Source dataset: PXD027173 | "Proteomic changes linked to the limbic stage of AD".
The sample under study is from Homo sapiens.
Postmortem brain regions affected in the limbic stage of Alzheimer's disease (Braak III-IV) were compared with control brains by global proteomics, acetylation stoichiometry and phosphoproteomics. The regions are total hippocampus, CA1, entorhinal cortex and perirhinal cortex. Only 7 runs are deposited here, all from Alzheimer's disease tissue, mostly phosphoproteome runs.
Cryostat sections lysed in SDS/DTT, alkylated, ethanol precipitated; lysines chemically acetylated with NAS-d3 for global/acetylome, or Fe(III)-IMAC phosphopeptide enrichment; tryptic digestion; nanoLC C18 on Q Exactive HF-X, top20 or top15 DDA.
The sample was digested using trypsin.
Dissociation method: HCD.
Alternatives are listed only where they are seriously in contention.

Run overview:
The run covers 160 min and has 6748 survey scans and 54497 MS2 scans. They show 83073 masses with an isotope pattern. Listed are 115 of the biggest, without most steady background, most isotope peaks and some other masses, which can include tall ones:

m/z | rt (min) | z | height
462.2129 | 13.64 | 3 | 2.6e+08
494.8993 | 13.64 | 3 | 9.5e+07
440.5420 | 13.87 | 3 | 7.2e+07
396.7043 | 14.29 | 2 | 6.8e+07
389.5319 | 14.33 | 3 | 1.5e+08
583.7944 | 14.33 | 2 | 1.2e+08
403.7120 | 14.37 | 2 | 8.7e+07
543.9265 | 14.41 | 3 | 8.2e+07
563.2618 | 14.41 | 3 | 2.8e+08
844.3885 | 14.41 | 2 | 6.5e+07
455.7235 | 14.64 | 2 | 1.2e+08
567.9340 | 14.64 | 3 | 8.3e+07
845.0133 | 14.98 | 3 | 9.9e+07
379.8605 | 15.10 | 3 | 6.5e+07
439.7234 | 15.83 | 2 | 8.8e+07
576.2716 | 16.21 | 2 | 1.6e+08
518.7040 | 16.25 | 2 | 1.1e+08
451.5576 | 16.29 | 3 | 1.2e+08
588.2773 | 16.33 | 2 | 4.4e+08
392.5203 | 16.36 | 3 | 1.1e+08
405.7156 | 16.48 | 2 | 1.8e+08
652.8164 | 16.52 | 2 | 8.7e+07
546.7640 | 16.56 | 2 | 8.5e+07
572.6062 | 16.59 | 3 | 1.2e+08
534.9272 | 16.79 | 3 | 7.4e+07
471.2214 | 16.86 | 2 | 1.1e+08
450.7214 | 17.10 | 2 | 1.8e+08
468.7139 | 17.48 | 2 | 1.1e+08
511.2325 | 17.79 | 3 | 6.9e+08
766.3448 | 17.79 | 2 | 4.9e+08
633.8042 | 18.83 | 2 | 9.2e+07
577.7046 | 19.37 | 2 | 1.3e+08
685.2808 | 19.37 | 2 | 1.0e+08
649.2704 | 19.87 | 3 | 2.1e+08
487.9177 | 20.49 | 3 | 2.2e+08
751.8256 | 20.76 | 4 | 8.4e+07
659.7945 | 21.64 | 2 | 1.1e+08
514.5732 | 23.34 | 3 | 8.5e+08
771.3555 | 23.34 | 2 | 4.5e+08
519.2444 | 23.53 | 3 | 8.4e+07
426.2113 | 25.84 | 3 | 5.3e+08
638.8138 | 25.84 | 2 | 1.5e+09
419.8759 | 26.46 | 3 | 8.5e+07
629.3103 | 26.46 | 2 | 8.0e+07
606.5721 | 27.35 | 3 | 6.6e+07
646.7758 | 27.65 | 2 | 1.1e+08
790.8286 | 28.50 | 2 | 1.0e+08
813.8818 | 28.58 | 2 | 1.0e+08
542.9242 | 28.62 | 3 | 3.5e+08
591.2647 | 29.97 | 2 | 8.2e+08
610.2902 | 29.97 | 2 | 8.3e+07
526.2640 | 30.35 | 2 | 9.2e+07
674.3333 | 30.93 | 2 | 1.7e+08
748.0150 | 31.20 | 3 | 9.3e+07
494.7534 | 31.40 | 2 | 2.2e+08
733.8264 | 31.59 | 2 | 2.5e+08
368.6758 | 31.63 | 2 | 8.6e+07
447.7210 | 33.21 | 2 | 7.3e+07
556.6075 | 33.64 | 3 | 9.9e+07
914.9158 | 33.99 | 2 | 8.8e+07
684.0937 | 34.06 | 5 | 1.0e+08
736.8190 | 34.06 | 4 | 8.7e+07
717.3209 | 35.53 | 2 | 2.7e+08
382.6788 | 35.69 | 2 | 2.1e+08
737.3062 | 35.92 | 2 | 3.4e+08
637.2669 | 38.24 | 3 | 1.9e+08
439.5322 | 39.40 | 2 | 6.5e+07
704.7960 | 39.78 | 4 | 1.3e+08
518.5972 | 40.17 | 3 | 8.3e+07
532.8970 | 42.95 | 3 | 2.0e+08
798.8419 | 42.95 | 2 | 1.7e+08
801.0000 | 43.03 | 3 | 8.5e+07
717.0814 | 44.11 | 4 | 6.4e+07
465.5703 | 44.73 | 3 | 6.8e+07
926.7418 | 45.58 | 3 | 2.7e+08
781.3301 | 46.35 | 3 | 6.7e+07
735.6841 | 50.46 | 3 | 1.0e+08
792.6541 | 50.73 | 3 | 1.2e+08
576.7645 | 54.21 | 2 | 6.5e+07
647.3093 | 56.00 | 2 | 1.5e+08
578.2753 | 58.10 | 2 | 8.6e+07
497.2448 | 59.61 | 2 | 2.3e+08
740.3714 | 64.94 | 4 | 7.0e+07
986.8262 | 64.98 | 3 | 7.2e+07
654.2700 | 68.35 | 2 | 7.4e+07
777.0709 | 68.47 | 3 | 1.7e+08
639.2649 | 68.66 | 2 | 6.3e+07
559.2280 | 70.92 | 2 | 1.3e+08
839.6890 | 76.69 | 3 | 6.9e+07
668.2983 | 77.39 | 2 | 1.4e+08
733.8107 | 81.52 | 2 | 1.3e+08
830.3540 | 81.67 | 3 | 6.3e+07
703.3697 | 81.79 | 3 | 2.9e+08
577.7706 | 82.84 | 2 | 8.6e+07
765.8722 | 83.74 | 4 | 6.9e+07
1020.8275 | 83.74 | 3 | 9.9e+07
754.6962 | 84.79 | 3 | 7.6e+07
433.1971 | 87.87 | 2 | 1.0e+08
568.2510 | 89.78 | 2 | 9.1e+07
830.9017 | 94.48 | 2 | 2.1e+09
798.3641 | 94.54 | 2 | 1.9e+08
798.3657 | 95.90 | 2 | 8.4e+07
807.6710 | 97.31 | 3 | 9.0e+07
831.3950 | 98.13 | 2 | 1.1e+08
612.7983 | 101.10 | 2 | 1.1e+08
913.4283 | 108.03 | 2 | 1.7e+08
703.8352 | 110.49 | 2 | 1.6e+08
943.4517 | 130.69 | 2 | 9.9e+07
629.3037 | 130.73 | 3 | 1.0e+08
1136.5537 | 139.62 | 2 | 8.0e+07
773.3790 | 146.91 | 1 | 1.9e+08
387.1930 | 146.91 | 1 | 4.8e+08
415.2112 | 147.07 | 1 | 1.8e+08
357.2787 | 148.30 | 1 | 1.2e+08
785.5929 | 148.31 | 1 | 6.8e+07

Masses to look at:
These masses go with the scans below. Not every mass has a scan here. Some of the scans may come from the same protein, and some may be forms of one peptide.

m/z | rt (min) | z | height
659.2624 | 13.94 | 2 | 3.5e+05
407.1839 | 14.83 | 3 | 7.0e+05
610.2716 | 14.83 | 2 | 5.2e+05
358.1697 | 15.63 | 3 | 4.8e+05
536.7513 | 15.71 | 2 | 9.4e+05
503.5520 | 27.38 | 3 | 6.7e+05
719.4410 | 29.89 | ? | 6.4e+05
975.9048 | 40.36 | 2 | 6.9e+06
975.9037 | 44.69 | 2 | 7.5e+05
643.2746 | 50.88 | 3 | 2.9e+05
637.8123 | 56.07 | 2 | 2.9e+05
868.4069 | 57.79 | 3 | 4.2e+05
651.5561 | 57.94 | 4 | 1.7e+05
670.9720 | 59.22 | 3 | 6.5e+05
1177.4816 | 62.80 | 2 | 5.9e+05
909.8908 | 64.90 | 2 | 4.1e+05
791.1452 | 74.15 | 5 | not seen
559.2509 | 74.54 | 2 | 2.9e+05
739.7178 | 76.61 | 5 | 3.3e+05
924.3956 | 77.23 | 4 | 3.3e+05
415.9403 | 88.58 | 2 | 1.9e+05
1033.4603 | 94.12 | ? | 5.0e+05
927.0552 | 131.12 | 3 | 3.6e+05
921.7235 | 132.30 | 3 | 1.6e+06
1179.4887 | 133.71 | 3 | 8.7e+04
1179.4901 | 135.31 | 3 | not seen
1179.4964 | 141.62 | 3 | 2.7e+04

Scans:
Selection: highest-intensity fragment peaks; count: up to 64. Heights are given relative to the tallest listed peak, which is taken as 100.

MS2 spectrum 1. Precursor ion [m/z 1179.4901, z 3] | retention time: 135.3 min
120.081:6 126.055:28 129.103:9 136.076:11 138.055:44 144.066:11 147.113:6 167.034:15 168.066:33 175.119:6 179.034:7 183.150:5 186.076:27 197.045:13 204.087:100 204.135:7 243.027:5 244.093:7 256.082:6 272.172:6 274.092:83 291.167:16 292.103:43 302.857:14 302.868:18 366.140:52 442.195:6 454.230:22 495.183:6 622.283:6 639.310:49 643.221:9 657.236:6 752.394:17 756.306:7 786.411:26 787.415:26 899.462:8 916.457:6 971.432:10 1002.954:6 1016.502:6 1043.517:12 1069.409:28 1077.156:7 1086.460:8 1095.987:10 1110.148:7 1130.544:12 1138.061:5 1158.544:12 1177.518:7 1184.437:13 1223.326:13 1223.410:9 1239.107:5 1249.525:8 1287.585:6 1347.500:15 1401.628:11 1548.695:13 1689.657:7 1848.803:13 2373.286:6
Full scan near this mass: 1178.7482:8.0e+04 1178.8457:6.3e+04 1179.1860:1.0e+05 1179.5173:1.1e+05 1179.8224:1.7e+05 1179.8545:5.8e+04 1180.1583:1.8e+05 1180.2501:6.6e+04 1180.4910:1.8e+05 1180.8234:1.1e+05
Likeliest peptide: KEDSDDS[+79.9663]LVDYGEGVNGQFNEDGSFIGQYSGK
Reliability: 55%
Other possibilities: KEDS[+79.9663]DDSLVDYGEGVNGQFNEDGSFIGQYSGK - 40%
The peaks do not settle the modification site.
Interpreted peaks, taking the likeliest candidate: y1 +K (147.113), y2 +G (204.135), y3 +S (291.167), y4 +Y (454.230), y6 +GQ (639.310), y7 +I (752.394), y8 +F (899.462), y10 +GS (1043.517), y11 +D (1158.544), y12 +E (1287.585), y13 +N (1401.628), y14 +F (1548.695), b9 (1069.409), b10 +D (1184.437), b11 +Y (1347.500), b15 (1689.657), y1-18 (129.103), y6-17 (622.283), b4-18 (442.195), b9-98 (971.432), b10-98 (1086.460), b11-98 (1249.525), int(GEG) (244.093), int(DS[+79.9663]LV) (495.183), immonium F (120.081), immonium Y (136.076)

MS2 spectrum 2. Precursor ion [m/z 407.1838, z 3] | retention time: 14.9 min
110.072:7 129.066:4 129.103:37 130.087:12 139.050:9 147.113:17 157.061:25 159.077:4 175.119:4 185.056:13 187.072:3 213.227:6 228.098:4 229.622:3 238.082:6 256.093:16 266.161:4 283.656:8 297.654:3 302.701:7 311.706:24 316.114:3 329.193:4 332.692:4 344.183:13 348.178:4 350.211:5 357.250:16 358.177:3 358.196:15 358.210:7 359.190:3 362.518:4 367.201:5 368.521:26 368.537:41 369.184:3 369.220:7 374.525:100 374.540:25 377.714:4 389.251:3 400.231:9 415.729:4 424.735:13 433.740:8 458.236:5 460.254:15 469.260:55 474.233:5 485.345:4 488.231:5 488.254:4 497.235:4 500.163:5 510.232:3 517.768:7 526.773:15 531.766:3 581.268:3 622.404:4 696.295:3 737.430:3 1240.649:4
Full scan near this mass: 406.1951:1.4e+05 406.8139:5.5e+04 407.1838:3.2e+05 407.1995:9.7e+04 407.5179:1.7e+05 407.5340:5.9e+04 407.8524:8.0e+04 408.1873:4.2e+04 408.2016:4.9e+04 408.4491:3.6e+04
Likeliest peptide: S[+79.9663]DAEDHKPLK
Reliability: 99%
Interpreted peaks: y1 +K (147.113), y3 +PL (357.250), y4 +K (485.345), y5 +H (622.404), y5(2+) (311.706), y6 +D (737.430), y6(2+) (369.220), y7(2+) +E (433.740), y8(2+) +A (469.260), y9(2+) +D (526.773), y1-18 (129.103), y1-17 (130.087), y7-18(2+) (424.735), y8-18(2+) (460.254), y9-18(2+) (517.768), b2-98 (185.056), b3-98 (256.093), b5-98 (500.163), b9-98(2+) (488.231), parent-98(3+) (374.525), int(DA-28) (159.077), int(DA) (187.072), int(HK) (266.161), int(DAE) (316.114), int(EDHK) (510.232), immonium H (110.072)

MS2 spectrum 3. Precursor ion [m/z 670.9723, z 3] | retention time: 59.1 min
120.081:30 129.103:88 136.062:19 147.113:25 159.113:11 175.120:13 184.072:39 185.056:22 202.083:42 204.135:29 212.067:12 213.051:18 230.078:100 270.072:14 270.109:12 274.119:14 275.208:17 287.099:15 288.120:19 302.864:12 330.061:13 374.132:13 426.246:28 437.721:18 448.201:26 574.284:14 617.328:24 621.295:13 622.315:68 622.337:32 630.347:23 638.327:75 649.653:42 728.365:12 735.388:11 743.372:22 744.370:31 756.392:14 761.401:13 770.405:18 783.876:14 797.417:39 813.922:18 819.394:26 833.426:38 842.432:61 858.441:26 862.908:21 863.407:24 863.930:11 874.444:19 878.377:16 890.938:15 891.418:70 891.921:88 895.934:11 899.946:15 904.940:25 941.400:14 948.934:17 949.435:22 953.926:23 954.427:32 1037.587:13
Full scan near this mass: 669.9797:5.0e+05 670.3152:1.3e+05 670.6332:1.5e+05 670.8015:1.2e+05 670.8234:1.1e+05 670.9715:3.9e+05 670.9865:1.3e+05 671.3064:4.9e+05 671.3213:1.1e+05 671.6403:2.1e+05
Likeliest peptide: NDGSAERPYFMS[+79.9663]STLKK
Reliability: 45%
Other possibilities: NDGSAERPYFMSS[+79.9663]TLKK - 30%; NDGSAERPYFMSST[+79.9663]LKK - 20%
The peaks do not settle the modification site.
Interpreted peaks, taking the likeliest candidate: y1 +K (147.113), y2 +K (275.208), y6 (743.372), y12(2+) (783.876), y13(2+) +A (819.394), y14(2+) +S (862.908), y15(2+) +G (891.418), y16(2+) +D (948.934), b2 +ND (230.078), b3 +G (287.099), b4 +S (374.132), y1-18 (129.103), y13-98(2+) (770.405), y14-98(2+) (813.922), y15-98(2+) (842.432), y16-98(2+) (899.946), b2-18 (212.067), b2-17 (213.051), b3-17 (270.072), a2 (202.083), int(SAE-18) (270.109), int(SAE) (288.120), immonium F (120.081), y14(2+) M+1 (863.407), y15(2+) M+1 (891.921), y16(2+) M+1 (949.435)

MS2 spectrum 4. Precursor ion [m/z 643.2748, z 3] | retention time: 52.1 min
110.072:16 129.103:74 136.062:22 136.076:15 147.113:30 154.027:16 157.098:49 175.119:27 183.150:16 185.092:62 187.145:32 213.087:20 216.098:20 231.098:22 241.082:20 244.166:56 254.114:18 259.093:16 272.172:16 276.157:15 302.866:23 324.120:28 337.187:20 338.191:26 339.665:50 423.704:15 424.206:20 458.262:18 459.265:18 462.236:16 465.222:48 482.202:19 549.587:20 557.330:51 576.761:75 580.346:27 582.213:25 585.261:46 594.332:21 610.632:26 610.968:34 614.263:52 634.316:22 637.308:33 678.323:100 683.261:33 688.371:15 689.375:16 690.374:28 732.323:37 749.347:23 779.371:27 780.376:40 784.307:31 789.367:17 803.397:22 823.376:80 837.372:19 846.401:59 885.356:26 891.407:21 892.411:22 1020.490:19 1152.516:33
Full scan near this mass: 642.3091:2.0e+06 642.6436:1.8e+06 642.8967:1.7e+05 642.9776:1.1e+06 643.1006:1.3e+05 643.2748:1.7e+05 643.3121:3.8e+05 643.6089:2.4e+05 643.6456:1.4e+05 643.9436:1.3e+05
Likeliest peptide: SPS[+79.9663]LSSHPGLTTTC[+57.0215]C[+57.0215]SR
Reliability: 95%
Interpreted peaks: y1 +R (175.119), y4 +C[+57.0215]C[+57.0215]S (582.213), y5 +T (683.261), y6 +T (784.307), y7 +T (885.356), y10 +PGL (1152.516), y10(2+) (576.761), y13(2+) +SSH (732.323), y16(3+) +PS[+79.9663]L (614.263), b2 +SP (185.092), y15-98(2+) (823.376), b3-98 (254.114), b7-98 (678.323), b7-98(2+) (339.665), a2 (157.098), immonium H (110.072)

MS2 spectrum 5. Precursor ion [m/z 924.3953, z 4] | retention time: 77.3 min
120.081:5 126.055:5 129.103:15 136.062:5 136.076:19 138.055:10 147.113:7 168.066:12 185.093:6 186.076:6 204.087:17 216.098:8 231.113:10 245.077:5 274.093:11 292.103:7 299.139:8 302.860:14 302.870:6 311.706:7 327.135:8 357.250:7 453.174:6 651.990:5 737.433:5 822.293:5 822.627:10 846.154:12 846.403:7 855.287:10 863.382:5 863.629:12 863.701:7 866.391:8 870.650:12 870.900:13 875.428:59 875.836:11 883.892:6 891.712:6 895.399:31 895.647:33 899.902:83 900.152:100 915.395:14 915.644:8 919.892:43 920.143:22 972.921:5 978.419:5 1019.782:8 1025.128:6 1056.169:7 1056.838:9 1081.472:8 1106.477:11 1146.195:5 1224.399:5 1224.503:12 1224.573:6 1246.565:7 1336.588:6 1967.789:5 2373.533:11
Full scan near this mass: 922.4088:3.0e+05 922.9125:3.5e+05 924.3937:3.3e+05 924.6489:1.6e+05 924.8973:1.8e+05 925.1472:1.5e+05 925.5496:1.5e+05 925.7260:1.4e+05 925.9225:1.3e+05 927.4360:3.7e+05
Compared with scan 2, the neutral mass is about 2475.02 Da heavier. Recurring here: scan 2's y1, y3, y5(2+) and y6.
Likeliest peptide: EDAHADPEIQPMKEDDGTFGEY[+79.9663]SDAEDHKPLK
Reliability: 75%
Other possibilities: EDAHADPEIQPMKEDDGTFGEYS[+79.9663]DAEDHKPLK - 10%; EDAHADPEIQPMKEDDGT[+79.9663]FGEYSDAEDHKPLK - 5%
The peaks do not settle the modification site.
Interpreted peaks, taking the likeliest candidate: y1 +K (147.113), y3 +PL (357.250), y5(2+) +HK (311.706), y6 +D (737.433), y22(3+) (863.701), y28(3+) (1081.472), y30(4+) +AH (863.382), b2 +ED (245.077), b4 +AH (453.174), b9 (978.419), b10 +Q (1106.477), y1-18 (129.103), parent-98(4+) (899.902), parent-18(4+) (919.892), parent-17(4+) (920.143), immonium F (120.081), immonium Y (136.076), y30(4+) M+1 (863.629), parent-98(4+) M+1 (900.152)

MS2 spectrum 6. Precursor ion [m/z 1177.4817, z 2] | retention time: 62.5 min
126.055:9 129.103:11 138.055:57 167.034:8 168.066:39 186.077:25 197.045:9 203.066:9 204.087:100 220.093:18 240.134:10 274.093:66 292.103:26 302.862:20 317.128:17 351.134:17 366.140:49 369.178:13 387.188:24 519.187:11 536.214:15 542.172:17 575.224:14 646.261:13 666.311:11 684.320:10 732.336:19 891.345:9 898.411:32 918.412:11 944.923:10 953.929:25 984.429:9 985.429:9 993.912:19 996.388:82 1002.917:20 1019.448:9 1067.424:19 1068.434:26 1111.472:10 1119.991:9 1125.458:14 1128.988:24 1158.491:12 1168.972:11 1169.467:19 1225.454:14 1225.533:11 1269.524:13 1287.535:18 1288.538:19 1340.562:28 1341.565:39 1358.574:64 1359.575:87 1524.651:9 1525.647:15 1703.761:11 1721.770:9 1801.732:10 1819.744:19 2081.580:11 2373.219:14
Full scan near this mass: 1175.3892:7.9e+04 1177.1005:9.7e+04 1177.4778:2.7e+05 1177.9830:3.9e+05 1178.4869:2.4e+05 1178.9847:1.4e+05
Likeliest peptide: EKEPAEGNESSEAPS[+79.9663]PVNAMNS
Reliability: 90%
Interpreted peaks: y2 +NS (220.093), y3 +M (351.134), y5 +NA (536.214), y7 +PV (732.336), y9 +PS[+79.9663] (996.388), y10 +A (1067.424), b3 +EKE (387.188), b6 +PAE (684.320), b9 +GNE (984.429), b11 +SS (1158.491), b12 +E (1287.535), b13 +A (1358.574), y2-17 (203.066), y5-17 (519.187), y9-98 (898.411), b2-18 (240.134), b3-18 (369.178), b6-18 (666.311), b12-18 (1269.524), b13-18 (1340.562), b15-98 (1524.651), b17-17 (1801.732), b19-17(2+) (993.912), parent-17(2+) (1168.972), int(NAM) (317.128), int(PS[+79.9663]PVN) (575.224), int(PS[+79.9663]PVNA) (646.261), b9 M+1 (985.429), parent-17(2+) M+1 (1169.467), b12 M+1 (1288.538), b13-18 M+1 (1341.565), b13 M+1 (1359.575), b15-98 M+1 (1525.647)

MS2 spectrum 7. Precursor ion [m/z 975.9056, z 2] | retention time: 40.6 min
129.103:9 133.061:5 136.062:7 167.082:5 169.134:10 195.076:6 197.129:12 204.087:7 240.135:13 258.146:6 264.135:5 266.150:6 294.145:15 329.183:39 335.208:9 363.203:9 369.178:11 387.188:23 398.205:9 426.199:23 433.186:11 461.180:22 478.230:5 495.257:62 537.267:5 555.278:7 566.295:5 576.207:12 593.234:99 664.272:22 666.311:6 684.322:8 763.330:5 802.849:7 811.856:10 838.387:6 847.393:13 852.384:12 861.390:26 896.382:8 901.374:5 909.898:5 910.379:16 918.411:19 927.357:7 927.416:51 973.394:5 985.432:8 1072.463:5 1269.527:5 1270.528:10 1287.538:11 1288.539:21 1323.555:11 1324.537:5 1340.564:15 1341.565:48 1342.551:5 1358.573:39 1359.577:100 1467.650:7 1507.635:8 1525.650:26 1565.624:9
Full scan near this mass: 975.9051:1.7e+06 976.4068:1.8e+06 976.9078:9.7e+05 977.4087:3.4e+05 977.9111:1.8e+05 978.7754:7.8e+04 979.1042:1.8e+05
Compared with scan 6, the neutral mass is about 403.15 Da lighter. The peaks in common include scan 6's b3, b6, b12 and b13. Moved by the same mass: that scan's y5 to 133.061 (y1 here), y7 to 329.183 (y3 here), y9 to 593.234 (y5 here), y10 to 664.272 (y6 here).
Likeliest peptide: EKEPAEGNESSEAPS[+79.9663]PVN
Reliability: 99%
Interpreted peaks: y1 +N (133.061), y3 +PV (329.183), y5 +PS[+79.9663] (593.234), y6 +A (664.272), b2 +EK (258.146), b3 +E (387.188), b5 +PA (555.278), b6 +E (684.322), b12 (1287.538), b13 +A (1358.573), y4-98 (398.205), y5-98 (495.257), y5-17 (576.207), y6-98 (566.295), b2-18 (240.135), b3-18 (369.178), b5-18 (537.267), b6-18 (666.311), b12-18 (1269.527), b13-18 (1340.564), int(PV-28) (169.134), int(PV) (197.129), int(PS[+79.9663]PV) (461.180)

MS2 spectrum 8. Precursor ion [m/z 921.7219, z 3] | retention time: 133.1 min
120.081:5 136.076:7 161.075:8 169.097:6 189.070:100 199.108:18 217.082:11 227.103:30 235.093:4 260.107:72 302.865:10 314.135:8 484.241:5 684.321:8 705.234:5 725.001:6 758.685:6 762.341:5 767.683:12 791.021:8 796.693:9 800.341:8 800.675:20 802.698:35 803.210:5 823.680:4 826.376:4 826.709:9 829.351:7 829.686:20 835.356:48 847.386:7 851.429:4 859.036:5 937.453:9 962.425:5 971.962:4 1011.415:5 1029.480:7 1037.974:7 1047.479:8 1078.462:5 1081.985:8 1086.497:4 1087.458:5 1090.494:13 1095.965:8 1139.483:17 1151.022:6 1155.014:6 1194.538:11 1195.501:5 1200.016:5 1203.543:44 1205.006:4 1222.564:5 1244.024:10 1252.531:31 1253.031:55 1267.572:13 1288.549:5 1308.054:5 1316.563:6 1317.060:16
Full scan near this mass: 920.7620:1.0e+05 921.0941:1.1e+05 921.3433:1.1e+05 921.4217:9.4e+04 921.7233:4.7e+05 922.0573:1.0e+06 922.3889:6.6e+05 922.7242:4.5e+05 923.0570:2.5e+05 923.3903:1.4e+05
Likeliest peptide: MGAPESGLAEYLFDKHTLGDS[+79.9663]DNES
Reliability: 75%
Other possibilities: MGAPESGLAEYLFDKHT[+79.9663]LGDSDNES - 10%
The peaks do not settle the modification site.
Interpreted peaks, taking the likeliest candidate: y2 +ES (235.093), y7 (803.210), y19(2+) (1095.965), y20(2+) +S (1139.483), y22(2+) +PE (1252.531), y22(3+) (835.356), y23(3+) +A (859.036), y24(2+) +G (1316.563), b2 +MG (189.070), b3 +A (260.107), y2-18 (217.082), y7-98 (705.234), y19-17(2+) (1087.458), y20-98(2+) (1090.494), y21-98(2+) (1155.014), y21-17(2+) (1195.501), y22-98(2+) (1203.543), y22-17(2+) (1244.024), y24-98(2+) (1267.572), y24-17(2+) (1308.054), a2 (161.075), int(AP) (169.097), int(PE-28) (199.108), int(PE) (227.103), int(PES) (314.135), int(PESGL) (484.241), immonium F (120.081), immonium Y (136.076), y22(2+) M+1 (1253.031), y24(2+) M+1 (1317.060)

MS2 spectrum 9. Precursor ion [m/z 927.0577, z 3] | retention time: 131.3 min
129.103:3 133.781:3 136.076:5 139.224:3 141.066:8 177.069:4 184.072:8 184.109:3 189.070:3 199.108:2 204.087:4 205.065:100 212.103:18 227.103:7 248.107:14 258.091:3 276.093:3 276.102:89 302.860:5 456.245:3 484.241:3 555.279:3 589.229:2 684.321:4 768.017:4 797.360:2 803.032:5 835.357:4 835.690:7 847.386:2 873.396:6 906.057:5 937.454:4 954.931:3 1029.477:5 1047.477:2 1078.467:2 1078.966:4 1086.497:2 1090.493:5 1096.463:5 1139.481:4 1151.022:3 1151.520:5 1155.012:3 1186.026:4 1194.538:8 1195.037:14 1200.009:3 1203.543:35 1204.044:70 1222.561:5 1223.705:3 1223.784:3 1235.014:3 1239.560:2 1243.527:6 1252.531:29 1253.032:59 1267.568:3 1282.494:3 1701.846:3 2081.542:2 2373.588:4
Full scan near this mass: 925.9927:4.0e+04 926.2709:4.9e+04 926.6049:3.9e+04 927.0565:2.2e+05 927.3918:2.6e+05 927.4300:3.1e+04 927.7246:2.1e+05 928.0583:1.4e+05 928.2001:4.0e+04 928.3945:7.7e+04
Likeliest peptide: M[+15.9949]GAPESGLAEYLFDKHTLGDSDNES[+79.9663]
Reliability: 40%
Other possibilities: M[+15.9949]GAPESGLAEYLFDKHTLGDS[+79.9663]DNES - 30%; M[+15.9949]GAPESGLAEYLFDKHT[+79.9663]LGDSDNES - 15%
The peaks do not settle the modification site.
Interpreted peaks, taking the likeliest candidate: y11 (1282.494), y20(2+) (1139.481), y22(2+) +PE (1252.531), y22(3+) (835.357), b2 +M[+15.9949]G (205.065), b3 +A (276.102), b6 +PES (589.229), y20-98(2+) (1090.493), y21-98(2+) (1155.012), y22-98(2+) (1203.543), y22-18(2+) (1243.527), y24-98(2+) (1267.568), b2-64 (141.066), b3-64 (212.103), b3-18 (258.091), b16-17(2+) (873.396), a2 (177.069), a3 (248.107), int(PE-28) (199.108), int(PE) (227.103), int(PESGL) (484.241), int(PESGLA) (555.279), immonium Y (136.076), y22(3+) M+1 (835.690), y22-98(2+) M+1 (1204.044), y22(2+) M+1 (1253.032)

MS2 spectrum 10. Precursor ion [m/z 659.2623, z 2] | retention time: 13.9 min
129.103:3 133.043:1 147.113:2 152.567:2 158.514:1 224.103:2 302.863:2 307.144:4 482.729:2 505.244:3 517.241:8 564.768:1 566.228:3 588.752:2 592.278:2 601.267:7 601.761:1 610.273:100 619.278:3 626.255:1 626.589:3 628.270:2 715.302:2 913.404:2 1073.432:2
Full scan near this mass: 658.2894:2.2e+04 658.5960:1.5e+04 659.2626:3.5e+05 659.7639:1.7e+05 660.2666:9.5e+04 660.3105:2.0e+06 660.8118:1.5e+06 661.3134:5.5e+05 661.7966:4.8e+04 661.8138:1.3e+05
Likeliest peptide: ADS[+79.9663]RSESPTC[+57.0215]K
Reliability: 85%
Other possibilities: ADSRS[+79.9663]ESPTC[+57.0215]K - 10%
The peaks do not settle the modification site.
Interpreted peaks, taking the likeliest candidate: y1 +K (147.113), y2 +C[+57.0215] (307.144), y4 +PT (505.244), y5 +S (592.278), y8(2+) +RSE (482.729), y9(2+) +S[+79.9663] (566.228), y1-18 (129.103), y9-98(2+) (517.241), b6-98 (628.270), b7-98 (715.302), b9-98 (913.404), b10-98 (1073.432), parent-98(2+) (610.273), immonium C(cam) (133.043)

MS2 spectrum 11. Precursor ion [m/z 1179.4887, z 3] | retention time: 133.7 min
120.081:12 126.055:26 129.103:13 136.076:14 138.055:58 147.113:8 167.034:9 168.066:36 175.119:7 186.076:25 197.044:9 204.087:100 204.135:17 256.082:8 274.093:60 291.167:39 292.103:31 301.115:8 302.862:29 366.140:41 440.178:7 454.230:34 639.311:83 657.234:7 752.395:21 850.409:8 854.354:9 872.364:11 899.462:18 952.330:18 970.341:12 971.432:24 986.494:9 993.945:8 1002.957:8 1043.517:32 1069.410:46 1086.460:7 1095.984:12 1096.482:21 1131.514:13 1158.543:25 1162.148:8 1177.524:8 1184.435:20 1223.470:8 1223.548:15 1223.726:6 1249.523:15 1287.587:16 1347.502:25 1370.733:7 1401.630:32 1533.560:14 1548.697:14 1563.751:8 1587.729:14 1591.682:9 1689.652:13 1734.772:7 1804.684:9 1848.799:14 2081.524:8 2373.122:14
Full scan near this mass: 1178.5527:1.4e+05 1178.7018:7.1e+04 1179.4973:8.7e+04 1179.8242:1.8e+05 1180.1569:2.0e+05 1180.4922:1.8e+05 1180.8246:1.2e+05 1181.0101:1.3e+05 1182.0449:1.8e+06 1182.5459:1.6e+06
Likeliest peptide: KEDS[+79.9663]DDSLVDYGEGVNGQFNEDGSFIGQYSGK
Reliability: 80%
Other possibilities: KEDSDDS[+79.9663]LVDYGEGVNGQFNEDGSFIGQYSGK - 10%
The peaks do not settle the modification site.
Interpreted peaks, taking the likeliest candidate: y1 +K (147.113), y2 +G (204.135), y3 +S (291.167), y4 +Y (454.230), y6 +GQ (639.311), y7 +I (752.395), y8 +F (899.462), y9 +S (986.494), y10 +G (1043.517), y11 +D (1158.543), y12 +E (1287.587), y13 +N (1401.630), y14 +F (1548.697), b8 (970.341), b9 +V (1069.410), b10 +D (1184.435), b11 +Y (1347.502), b13 +GE (1533.560), b15 +GV (1689.652), y1-18 (129.103), y19-17(2+) (993.945), b8-98 (872.364), b8-18 (952.330), b9-98 (971.432), b10-98 (1086.460), b11-98 (1249.523), b15-98 (1591.682), immonium F (120.081), immonium Y (136.076)

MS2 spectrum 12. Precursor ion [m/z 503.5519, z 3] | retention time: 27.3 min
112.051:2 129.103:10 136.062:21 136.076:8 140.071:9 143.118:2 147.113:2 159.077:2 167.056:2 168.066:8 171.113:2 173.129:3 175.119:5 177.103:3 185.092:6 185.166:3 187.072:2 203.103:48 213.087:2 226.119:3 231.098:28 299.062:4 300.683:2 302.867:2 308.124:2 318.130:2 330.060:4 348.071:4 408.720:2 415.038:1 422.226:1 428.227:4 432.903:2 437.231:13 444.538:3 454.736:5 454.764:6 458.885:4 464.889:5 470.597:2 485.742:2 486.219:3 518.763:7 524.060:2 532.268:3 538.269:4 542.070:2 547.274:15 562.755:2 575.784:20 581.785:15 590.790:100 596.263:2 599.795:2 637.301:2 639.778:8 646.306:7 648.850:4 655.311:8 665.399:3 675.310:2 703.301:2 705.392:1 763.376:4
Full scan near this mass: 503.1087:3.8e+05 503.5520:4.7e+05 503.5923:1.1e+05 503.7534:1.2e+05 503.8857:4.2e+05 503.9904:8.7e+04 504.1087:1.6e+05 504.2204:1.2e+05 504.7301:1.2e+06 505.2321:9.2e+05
Likeliest peptide: TESGYGSES[+79.9663]SLRR
Reliability: 50%
Other possibilities: TESGYGSESS[+79.9663]LRR - 40%; TESGYGS[+79.9663]ESSLRR - 5%
The peaks do not settle the modification site.
Interpreted peaks, taking the likeliest candidate: y1 +R (175.119), y8(2+) (486.219), y10(2+) +GY (596.263), y11(2+) +S (639.778), b2 +TE (231.098), b3 +S (318.130), y5-98(2+) (300.683), y7-98(2+) (408.720), y8-98(2+) (437.231), y9-98(2+) (518.763), y10-98(2+) (547.274), y11-98(2+) (590.790), y12-98(2+) (655.311), b2-18 (213.087), a2 (203.103), int(SGY) (308.124), immonium Y (136.076)

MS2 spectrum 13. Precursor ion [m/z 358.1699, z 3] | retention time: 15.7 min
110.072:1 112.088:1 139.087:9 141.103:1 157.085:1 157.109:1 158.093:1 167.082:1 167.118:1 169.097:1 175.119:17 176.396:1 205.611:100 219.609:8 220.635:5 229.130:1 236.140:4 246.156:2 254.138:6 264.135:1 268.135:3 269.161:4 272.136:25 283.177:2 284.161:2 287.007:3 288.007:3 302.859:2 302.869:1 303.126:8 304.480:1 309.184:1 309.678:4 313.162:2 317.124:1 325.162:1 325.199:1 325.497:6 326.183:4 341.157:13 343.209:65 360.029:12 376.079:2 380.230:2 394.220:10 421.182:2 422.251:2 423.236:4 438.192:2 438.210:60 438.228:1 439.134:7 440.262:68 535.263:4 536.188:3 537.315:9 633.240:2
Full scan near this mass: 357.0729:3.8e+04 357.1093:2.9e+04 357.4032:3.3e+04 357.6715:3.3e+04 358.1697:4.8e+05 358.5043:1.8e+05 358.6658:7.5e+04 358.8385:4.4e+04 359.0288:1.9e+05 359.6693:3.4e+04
Likeliest peptide: RDS[+79.9663]PPPPAR
Reliability: 99%
Interpreted peaks: y1 +R (175.119), y2 +A (246.156), y3 +P (343.209), y4 +P (440.262), y4(2+) (220.635), y5 +P (537.315), y5(2+) (269.161), b2 +RD (272.136), b3 +S[+79.9663] (439.134), b4 +P (536.188), b5 +P (633.240), b5(2+) (317.124), y1-18 (157.109), y1-17 (158.093), y2-17 (229.130), y3-18 (325.199), y3-17 (326.183), y4-18 (422.251), y4-17 (423.236), b3-98 (341.157), b4-98 (438.210), b4-98(2+) (219.609), b5-98 (535.263), b5-98(2+) (268.135), int(PA-28) (141.103), int(PA) (169.097), immonium R-17 (112.088)

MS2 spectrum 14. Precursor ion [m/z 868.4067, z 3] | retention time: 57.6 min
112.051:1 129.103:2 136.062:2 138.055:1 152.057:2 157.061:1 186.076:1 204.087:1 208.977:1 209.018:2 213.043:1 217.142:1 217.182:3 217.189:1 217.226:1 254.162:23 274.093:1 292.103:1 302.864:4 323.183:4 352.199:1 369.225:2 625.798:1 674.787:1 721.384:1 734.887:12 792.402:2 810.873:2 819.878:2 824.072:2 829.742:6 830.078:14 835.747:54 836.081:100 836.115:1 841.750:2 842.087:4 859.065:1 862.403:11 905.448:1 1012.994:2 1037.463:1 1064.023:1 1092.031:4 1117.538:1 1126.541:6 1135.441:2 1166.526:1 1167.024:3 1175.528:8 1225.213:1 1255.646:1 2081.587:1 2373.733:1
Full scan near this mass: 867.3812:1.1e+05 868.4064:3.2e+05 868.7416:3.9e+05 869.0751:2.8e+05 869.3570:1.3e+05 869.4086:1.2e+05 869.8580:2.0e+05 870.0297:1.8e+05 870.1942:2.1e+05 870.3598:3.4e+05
Likeliest peptide: RPS[+79.9663]GTGTGPEDGRPSLGSPYGQPPR
Reliability: 85%
Interpreted peaks: y3 +PPR (369.225), y12 (1255.646), y14(2+) +GR (734.887), y15(2+) +D (792.402), y17(2+) +PE (905.448), y20(2+) +GTG (1012.994), y22(2+) +GT (1092.031), y23(2+) +S[+79.9663] (1175.528), b2 +RP (254.162), b11 (1135.441), b13(2+) +GR (674.787), b23(2+) (1166.526), y3-17 (352.199), y23-98(2+) (1126.541), y23-17(2+) (1167.024), b3-98 (323.183), b11-98 (1037.463), b13-98(2+) (625.798), b23-98(2+) (1117.538), parent-98(3+) (835.747), parent-18(3+) (862.403), parent-98(3+) M+1 (836.081)

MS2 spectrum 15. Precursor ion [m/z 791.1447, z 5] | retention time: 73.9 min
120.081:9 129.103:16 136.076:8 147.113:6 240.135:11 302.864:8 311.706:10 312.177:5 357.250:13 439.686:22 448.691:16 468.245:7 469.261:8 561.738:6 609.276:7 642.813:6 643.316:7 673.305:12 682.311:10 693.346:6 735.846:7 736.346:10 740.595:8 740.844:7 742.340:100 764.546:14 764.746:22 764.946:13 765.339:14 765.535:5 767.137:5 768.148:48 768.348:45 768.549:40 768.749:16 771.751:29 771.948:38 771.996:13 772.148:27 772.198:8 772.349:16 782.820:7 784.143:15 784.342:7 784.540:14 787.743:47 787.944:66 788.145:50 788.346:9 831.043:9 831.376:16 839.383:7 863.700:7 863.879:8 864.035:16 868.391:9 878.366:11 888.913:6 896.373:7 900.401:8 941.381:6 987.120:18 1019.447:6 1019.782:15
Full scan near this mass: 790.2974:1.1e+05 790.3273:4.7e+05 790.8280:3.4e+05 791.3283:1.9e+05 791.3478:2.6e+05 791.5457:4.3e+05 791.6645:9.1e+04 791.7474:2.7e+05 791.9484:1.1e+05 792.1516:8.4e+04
Likeliest peptide: EKEDAHADPEIQPMKEDDGTFGEY[+79.9663]SDAEDHKPLK
Reliability: 35%
Other possibilities: EKEDAHADPEIQPMKEDDGTFGEYS[+79.9663]DAEDHKPLK - 20%
The peaks do not settle the modification site.
Interpreted peaks, taking the likeliest candidate: y1 +K (147.113), y3 +PL (357.250), y5(2+) +HK (311.706), y8(2+) +AED (469.261), y22(3+) (863.700), y26(3+) (1019.447), y33(5+) (765.339), b8 (896.373), b8(2+) (448.691), b10(2+) +PE (561.738), b12(2+) +IQ (682.311), y1-18 (129.103), b2-18 (240.135), b8-18 (878.366), b8-18(2+) (439.686), b11-18(2+) (609.276), b12-18(2+) (673.305), parent-17(5+) (787.743), int(PEIQ) (468.245), immonium F (120.081), immonium Y (136.076), y33(5+) M+1 (765.535), parent-17(5+) M+1 (787.944), parent-17(5+) M+2 (788.145), parent-17(5+) M+3 (788.346), y22(3+) M+1 (864.035), y26(3+) M+1 (1019.782)

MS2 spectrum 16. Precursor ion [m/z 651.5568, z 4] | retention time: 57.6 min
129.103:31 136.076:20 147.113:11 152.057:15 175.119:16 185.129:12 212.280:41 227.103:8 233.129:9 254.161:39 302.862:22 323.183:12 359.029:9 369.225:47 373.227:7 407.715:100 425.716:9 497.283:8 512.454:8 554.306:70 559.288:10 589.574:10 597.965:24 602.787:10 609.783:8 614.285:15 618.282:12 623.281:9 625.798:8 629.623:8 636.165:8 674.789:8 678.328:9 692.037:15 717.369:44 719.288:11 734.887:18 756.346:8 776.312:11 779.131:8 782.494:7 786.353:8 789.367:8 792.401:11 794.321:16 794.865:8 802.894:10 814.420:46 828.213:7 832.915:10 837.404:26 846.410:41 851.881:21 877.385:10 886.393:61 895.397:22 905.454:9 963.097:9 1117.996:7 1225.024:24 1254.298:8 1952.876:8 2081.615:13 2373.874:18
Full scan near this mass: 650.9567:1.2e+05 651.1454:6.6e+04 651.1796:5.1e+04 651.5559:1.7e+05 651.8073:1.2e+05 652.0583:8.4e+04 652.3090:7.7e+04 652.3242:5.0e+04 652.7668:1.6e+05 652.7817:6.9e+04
The same neutral mass as scan 14, at another charge and at about the same time. Recurring here: that scan's b2, b13(2+), y3, y14(2+), y15(2+) and y17(2+).
Likeliest peptide: RPS[+79.9663]GTGTGPEDGRPSLGSPYGQPPR
Reliability: 75%
Other possibilities: RPSGT[+79.9663]GTGPEDGRPSLGSPYGQPPR - 20%
The peaks do not settle the modification site.
Interpreted peaks, taking the likeliest candidate: y1 +R (175.119), y3 +PP (369.225), y4 +Q (497.283), y5 +G (554.306), y6 +Y (717.369), y7 +P (814.420), y7(2+) (407.715), y14(2+) (734.887), y15(2+) +D (792.401), y17(2+) +PE (905.454), b2 +RP (254.161), b8 (794.321), b13(2+) (674.789), b17(2+) (851.881), b18(2+) +S (895.397), b19(3+) +P (629.623), b22(2+) +YGQ (1117.996), b3-98 (323.183), b7-18 (719.288), b8-18 (776.312), b13-98(2+) (625.798), b17-98(2+) (802.894), b18-98(2+) (846.410), b18-18(2+) (886.393), int(PE) (227.103), immonium Y (136.076)

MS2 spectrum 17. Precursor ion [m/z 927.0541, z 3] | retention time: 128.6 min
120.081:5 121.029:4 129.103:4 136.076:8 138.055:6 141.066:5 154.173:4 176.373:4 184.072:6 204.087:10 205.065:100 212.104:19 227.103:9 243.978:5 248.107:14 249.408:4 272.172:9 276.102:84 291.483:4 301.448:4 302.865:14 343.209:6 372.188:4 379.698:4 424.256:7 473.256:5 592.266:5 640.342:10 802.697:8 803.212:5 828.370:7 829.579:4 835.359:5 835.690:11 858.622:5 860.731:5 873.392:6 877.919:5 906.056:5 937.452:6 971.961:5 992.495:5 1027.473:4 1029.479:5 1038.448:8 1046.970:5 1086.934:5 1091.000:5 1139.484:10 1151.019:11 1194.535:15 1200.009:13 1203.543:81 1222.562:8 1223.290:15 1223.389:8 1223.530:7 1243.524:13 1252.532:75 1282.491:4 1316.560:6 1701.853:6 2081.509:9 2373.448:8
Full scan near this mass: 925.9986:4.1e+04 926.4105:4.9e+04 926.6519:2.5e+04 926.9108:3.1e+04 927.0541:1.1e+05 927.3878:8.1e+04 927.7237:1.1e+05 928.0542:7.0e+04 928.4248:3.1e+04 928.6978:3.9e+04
Likeliest peptide: M[+15.9949]GAPESGLAEYLFDKHTLGDS[+79.9663]DNES
Reliability: 40%
Other possibilities: M[+15.9949]GAPESGLAEYLFDKHTLGDSDNES[+79.9663] - 40%
The peaks do not settle the modification site.
Interpreted peaks, taking the likeliest candidate: y7 (803.212), y11 (1282.491), y20(2+) (1139.484), y22(2+) +PE (1252.532), y22(3+) (835.359), y24(2+) +GA (1316.560), b2 +M[+15.9949]G (205.065), b3 +A (276.102), y19-98(2+) (1046.970), y22-98(2+) (1203.543), y22-18(2+) (1243.524), b2-64 (141.066), b3-64 (212.104), b16-17(2+) (873.392), a3 (248.107), int(PE) (227.103), immonium F (120.081), immonium Y (136.076), y22(3+) M+1 (835.690)

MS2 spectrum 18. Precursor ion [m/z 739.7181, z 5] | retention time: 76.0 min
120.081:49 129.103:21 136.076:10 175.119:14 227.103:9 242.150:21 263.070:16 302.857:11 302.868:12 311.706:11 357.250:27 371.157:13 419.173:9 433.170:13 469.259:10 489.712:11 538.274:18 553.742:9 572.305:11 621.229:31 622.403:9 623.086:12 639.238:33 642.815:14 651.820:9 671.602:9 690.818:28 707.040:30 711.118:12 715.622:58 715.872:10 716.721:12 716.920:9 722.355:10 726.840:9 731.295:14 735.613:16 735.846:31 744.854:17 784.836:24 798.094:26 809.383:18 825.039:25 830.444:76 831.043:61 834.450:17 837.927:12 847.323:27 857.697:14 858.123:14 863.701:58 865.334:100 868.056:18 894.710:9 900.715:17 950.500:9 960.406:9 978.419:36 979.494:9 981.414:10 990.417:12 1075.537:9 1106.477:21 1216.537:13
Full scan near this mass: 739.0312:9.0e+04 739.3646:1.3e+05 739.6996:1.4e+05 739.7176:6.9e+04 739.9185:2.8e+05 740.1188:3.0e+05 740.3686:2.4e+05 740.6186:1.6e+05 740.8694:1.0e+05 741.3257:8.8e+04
Relative to scan 2, the neutral mass is about 2475.02 Da heavier. Recurring here: that scan's y3, y5, y5(2+) and y8(2+).
Likeliest peptide: EDAHADPEIQPMKEDDGTFGEYS[+79.9663]DAEDHKPLK
Reliability: 90%
Interpreted peaks: y3 +PLK (357.250), y5 +HK (622.403), y5(2+) (311.706), y8(2+) +AED (469.259), y13(2+) (784.836), y22(3+) (863.701), b6 (639.238), b8 +PE (865.334), b8(2+) (433.170), b9 +I (978.419), b9(2+) (489.712), b10 +Q (1106.477), b10(2+) (553.742), b18(2+) (990.417), y1-18 (129.103), y11-98(2+) (642.815), y13-98(2+) (735.846), y14-98(2+) (809.383), b6-18 (621.229), b8-18 (847.323), b9-18 (960.406), b18-18(2+) (981.414), int(PE) (227.103), int(IQ) (242.150), immonium F (120.081), immonium Y (136.076)

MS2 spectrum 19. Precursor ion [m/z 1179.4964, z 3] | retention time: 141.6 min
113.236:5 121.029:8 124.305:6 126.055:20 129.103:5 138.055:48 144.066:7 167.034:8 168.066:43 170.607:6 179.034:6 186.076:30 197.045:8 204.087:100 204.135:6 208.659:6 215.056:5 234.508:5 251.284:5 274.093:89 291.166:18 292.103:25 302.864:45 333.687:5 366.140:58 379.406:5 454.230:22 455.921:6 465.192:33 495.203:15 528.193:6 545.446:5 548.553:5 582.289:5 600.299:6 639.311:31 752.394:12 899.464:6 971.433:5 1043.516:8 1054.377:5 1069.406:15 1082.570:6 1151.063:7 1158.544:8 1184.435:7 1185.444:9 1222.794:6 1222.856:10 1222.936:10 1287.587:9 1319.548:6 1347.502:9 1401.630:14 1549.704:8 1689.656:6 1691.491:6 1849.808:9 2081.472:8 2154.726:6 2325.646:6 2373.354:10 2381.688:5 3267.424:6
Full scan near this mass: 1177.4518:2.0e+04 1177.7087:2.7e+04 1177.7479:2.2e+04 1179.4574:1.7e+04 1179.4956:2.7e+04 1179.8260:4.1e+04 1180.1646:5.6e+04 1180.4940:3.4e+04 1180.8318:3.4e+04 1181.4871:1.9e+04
Likeliest peptide: KEDSDDS[+79.9663]LVDYGEGVNGQFNEDGSFIGQYSGK
Reliability: 55%
Other possibilities: KEDS[+79.9663]DDSLVDYGEGVNGQFNEDGSFIGQYSGK - 35%
The peaks do not settle the modification site.
Interpreted peaks, taking the likeliest candidate: y2 +GK (204.135), y3 +S (291.166), y4 +Y (454.230), y5 +Q (582.289), y6 +G (639.311), y7 +I (752.394), y8 +F (899.464), y10 +GS (1043.516), y11 +D (1158.544), y12 +E (1287.587), y13 +N (1401.630), b9 (1069.406), b10 +D (1184.435), b11 +Y (1347.502), b15 (1689.656), y1-18 (129.103), b9-98 (971.433), b10 M+1 (1185.444)

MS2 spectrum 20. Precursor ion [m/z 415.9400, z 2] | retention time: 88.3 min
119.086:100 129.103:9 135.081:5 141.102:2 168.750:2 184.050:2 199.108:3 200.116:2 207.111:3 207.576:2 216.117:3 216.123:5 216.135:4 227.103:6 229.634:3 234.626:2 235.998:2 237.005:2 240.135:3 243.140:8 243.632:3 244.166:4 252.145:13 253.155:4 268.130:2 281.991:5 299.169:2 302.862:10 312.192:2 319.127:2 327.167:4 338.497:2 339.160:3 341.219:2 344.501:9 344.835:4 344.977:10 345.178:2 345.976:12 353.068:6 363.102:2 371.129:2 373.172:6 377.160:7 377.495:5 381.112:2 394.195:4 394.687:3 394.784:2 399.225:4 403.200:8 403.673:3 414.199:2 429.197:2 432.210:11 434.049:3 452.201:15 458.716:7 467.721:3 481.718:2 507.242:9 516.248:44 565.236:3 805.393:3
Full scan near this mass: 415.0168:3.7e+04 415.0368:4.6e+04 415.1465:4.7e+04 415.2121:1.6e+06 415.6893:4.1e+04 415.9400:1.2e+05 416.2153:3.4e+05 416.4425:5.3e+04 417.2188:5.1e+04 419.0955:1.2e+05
Likeliest peptide: unknown

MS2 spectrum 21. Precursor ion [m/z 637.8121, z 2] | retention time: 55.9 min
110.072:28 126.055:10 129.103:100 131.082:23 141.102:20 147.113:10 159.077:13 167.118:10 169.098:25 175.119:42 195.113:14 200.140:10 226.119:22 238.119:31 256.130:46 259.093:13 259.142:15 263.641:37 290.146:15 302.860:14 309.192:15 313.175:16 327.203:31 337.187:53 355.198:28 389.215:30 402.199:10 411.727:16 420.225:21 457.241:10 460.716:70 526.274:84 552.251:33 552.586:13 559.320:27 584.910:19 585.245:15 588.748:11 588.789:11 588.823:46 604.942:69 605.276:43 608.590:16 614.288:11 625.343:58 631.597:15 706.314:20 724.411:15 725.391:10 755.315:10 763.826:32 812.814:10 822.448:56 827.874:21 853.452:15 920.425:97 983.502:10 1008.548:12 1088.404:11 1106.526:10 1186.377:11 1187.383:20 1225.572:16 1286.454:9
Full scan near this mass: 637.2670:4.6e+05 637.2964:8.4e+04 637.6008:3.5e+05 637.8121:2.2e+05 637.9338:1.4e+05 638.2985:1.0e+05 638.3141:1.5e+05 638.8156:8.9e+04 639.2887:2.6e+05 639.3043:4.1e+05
Likeliest peptide: unknown

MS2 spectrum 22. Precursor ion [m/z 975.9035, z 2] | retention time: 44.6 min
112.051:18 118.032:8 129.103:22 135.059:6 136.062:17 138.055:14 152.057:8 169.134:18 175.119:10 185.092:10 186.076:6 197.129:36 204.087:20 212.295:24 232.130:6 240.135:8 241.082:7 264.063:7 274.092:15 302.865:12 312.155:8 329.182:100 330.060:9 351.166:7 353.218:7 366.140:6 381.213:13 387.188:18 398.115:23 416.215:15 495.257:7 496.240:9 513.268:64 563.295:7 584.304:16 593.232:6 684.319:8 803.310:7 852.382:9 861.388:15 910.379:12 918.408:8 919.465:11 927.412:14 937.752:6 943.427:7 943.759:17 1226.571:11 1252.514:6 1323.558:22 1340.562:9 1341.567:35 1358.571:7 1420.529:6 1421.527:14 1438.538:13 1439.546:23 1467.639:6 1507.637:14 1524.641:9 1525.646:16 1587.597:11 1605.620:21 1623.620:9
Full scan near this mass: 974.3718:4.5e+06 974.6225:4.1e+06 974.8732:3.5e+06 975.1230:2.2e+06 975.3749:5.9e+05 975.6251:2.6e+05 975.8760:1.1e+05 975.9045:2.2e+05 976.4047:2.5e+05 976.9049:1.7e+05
The same precursor as scan 7, but 4 min later. A modification may sit on another residue here, which would move the fragments between the two sites. Shared peaks include scan 7's b3, b6 and y3.
Likeliest peptide: EKEPAEGNES[+79.9663]SEAPSPVN
Reliability: 65%
Other possibilities: EKEPAEGNESS[+79.9663]EAPSPVN - 25%
The peaks do not settle the modification site.
Interpreted peaks, taking the likeliest candidate: y2 +VN (232.130), y3 +P (329.182), y4 +S (416.215), y5 +P (513.268), y6 +A (584.304), b3 +EKE (387.188), b6 +PAE (684.319), b13 (1438.538), y3-17 (312.155), y5-18 (495.257), y5-17 (496.240), b2-18 (240.135), b13-98 (1340.562), b13-18 (1420.529), b15-98 (1524.641), int(PSPV) (381.213), b15-98 M+1 (1525.646)

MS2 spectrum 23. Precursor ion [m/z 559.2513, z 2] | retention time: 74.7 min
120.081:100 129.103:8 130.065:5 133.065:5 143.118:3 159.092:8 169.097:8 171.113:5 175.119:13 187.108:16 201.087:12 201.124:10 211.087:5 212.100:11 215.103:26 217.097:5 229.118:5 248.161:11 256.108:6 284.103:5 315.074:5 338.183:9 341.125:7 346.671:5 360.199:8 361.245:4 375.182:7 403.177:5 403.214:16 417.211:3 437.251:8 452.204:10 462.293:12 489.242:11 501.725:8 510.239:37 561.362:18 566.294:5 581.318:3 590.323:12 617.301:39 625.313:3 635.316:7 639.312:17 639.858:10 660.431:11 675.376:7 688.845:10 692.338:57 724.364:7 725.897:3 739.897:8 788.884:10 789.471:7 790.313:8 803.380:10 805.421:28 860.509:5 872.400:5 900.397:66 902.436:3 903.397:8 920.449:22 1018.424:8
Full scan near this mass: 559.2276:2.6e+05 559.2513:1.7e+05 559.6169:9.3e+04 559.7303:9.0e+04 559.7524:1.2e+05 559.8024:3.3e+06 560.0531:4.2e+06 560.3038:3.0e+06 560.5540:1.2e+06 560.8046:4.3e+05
Likeliest peptide: VDLGS[+79.9663]EVYR
Reliability: 99%
Interpreted peaks: y1 +R (175.119), y2 +Y (338.183), y3 +V (437.251), y4 +E (566.294), y6 +GS[+79.9663] (790.313), y7 +L (903.397), y7(2+) (452.204), y8 +D (1018.424), b2 +VD (215.103), y5-98 (635.316), y6-98 (692.338), y6-98(2+) (346.671), y7-98 (805.421), y7-98(2+) (403.214), y8-98 (920.449), a2 (187.108)

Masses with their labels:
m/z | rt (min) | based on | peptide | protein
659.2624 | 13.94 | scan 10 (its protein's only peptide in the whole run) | ADS[+79.9663]RSESPTC[+57.0215]K (site uncertain) | FXYD7 (rests on one peptide)
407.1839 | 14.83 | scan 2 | S[+79.9663]DAEDHKPLK | NRCAM
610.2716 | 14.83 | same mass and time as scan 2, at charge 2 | S[+79.9663]DAEDHKPLK | NRCAM
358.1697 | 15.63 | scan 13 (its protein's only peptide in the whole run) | RDS[+79.9663]PPPPAR | PAK4 (rests on one peptide)
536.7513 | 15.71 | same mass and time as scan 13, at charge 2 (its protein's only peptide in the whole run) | RDS[+79.9663]PPPPAR | PAK4 (rests on one peptide)
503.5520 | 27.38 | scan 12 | TESGYGSES[+79.9663]SLRR (site uncertain) | CERT1
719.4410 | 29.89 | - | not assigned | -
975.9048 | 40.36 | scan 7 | EKEPAEGNESSEAPS[+79.9663]PVN | NRCAM
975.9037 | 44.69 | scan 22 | EKEPAEGNES[+79.9663]SEAPSPVN (site uncertain) | NRCAM
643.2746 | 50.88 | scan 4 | SPS[+79.9663]LSSHPGLTTTC[+57.0215]C[+57.0215]SR | KCND3
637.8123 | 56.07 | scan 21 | not assigned | -
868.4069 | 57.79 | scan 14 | RPS[+79.9663]GTGTGPEDGRPSLGSPYGQPPR | PDLIM4
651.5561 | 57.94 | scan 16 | RPS[+79.9663]GTGTGPEDGRPSLGSPYGQPPR (site uncertain) | PDLIM4
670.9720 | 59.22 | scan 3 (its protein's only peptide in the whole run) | NDGSAERPYFMS[+79.9663]STLKK (site uncertain) | SLC44A2 (rests on one peptide)
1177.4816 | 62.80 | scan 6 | EKEPAEGNESSEAPS[+79.9663]PVNAMNS | NRCAM
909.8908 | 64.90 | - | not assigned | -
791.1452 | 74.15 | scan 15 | EKEDAHADPEIQPMKEDDGTFGEY[+79.9663]SDAEDHKPLK (only a guess) | NRCAM, if the peptide is right
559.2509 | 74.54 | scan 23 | VDLGS[+79.9663]EVYR | PDLIM4
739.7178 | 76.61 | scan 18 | EDAHADPEIQPMKEDDGTFGEYS[+79.9663]DAEDHKPLK | NRCAM
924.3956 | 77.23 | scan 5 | EDAHADPEIQPMKEDDGTFGEY[+79.9663]SDAEDHKPLK (site uncertain) | NRCAM
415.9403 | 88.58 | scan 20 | not assigned | -
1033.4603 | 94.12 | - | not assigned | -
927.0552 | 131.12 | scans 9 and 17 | M[+15.9949]GAPESGLAEYLFDKHTLGDS[+79.9663]DNES (site uncertain) | FTH1
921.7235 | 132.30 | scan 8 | MGAPESGLAEYLFDKHTLGDS[+79.9663]DNES (site uncertain) | FTH1
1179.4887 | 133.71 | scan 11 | KEDS[+79.9663]DDSLVDYGEGVNGQFNEDGSFIGQYSGK (site uncertain) | NRCAM
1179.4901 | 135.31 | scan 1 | KEDSDDS[+79.9663]LVDYGEGVNGQFNEDGSFIGQYSGK (site uncertain) | NRCAM
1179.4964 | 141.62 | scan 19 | KEDSDDS[+79.9663]LVDYGEGVNGQFNEDGSFIGQYSGK (site uncertain) | NRCAM

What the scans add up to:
- Scans 1, 2, 5, 6, 7, 11, 18, 19 and 22: 5 peptides of Neuronal cell adhesion molecule (NRCAM, Q92823). These scans cover residues 1204-1235, 1248-1279 and 1281-1302 of its 1304 residues. Scan 15 may belong here too.
- Scans 14, 16 and 23: 2 peptides of PDZ and LIM domain protein 4 (PDLIM4, P50479). These scans cover residues 118-142 and 184-192 of its 330 residues.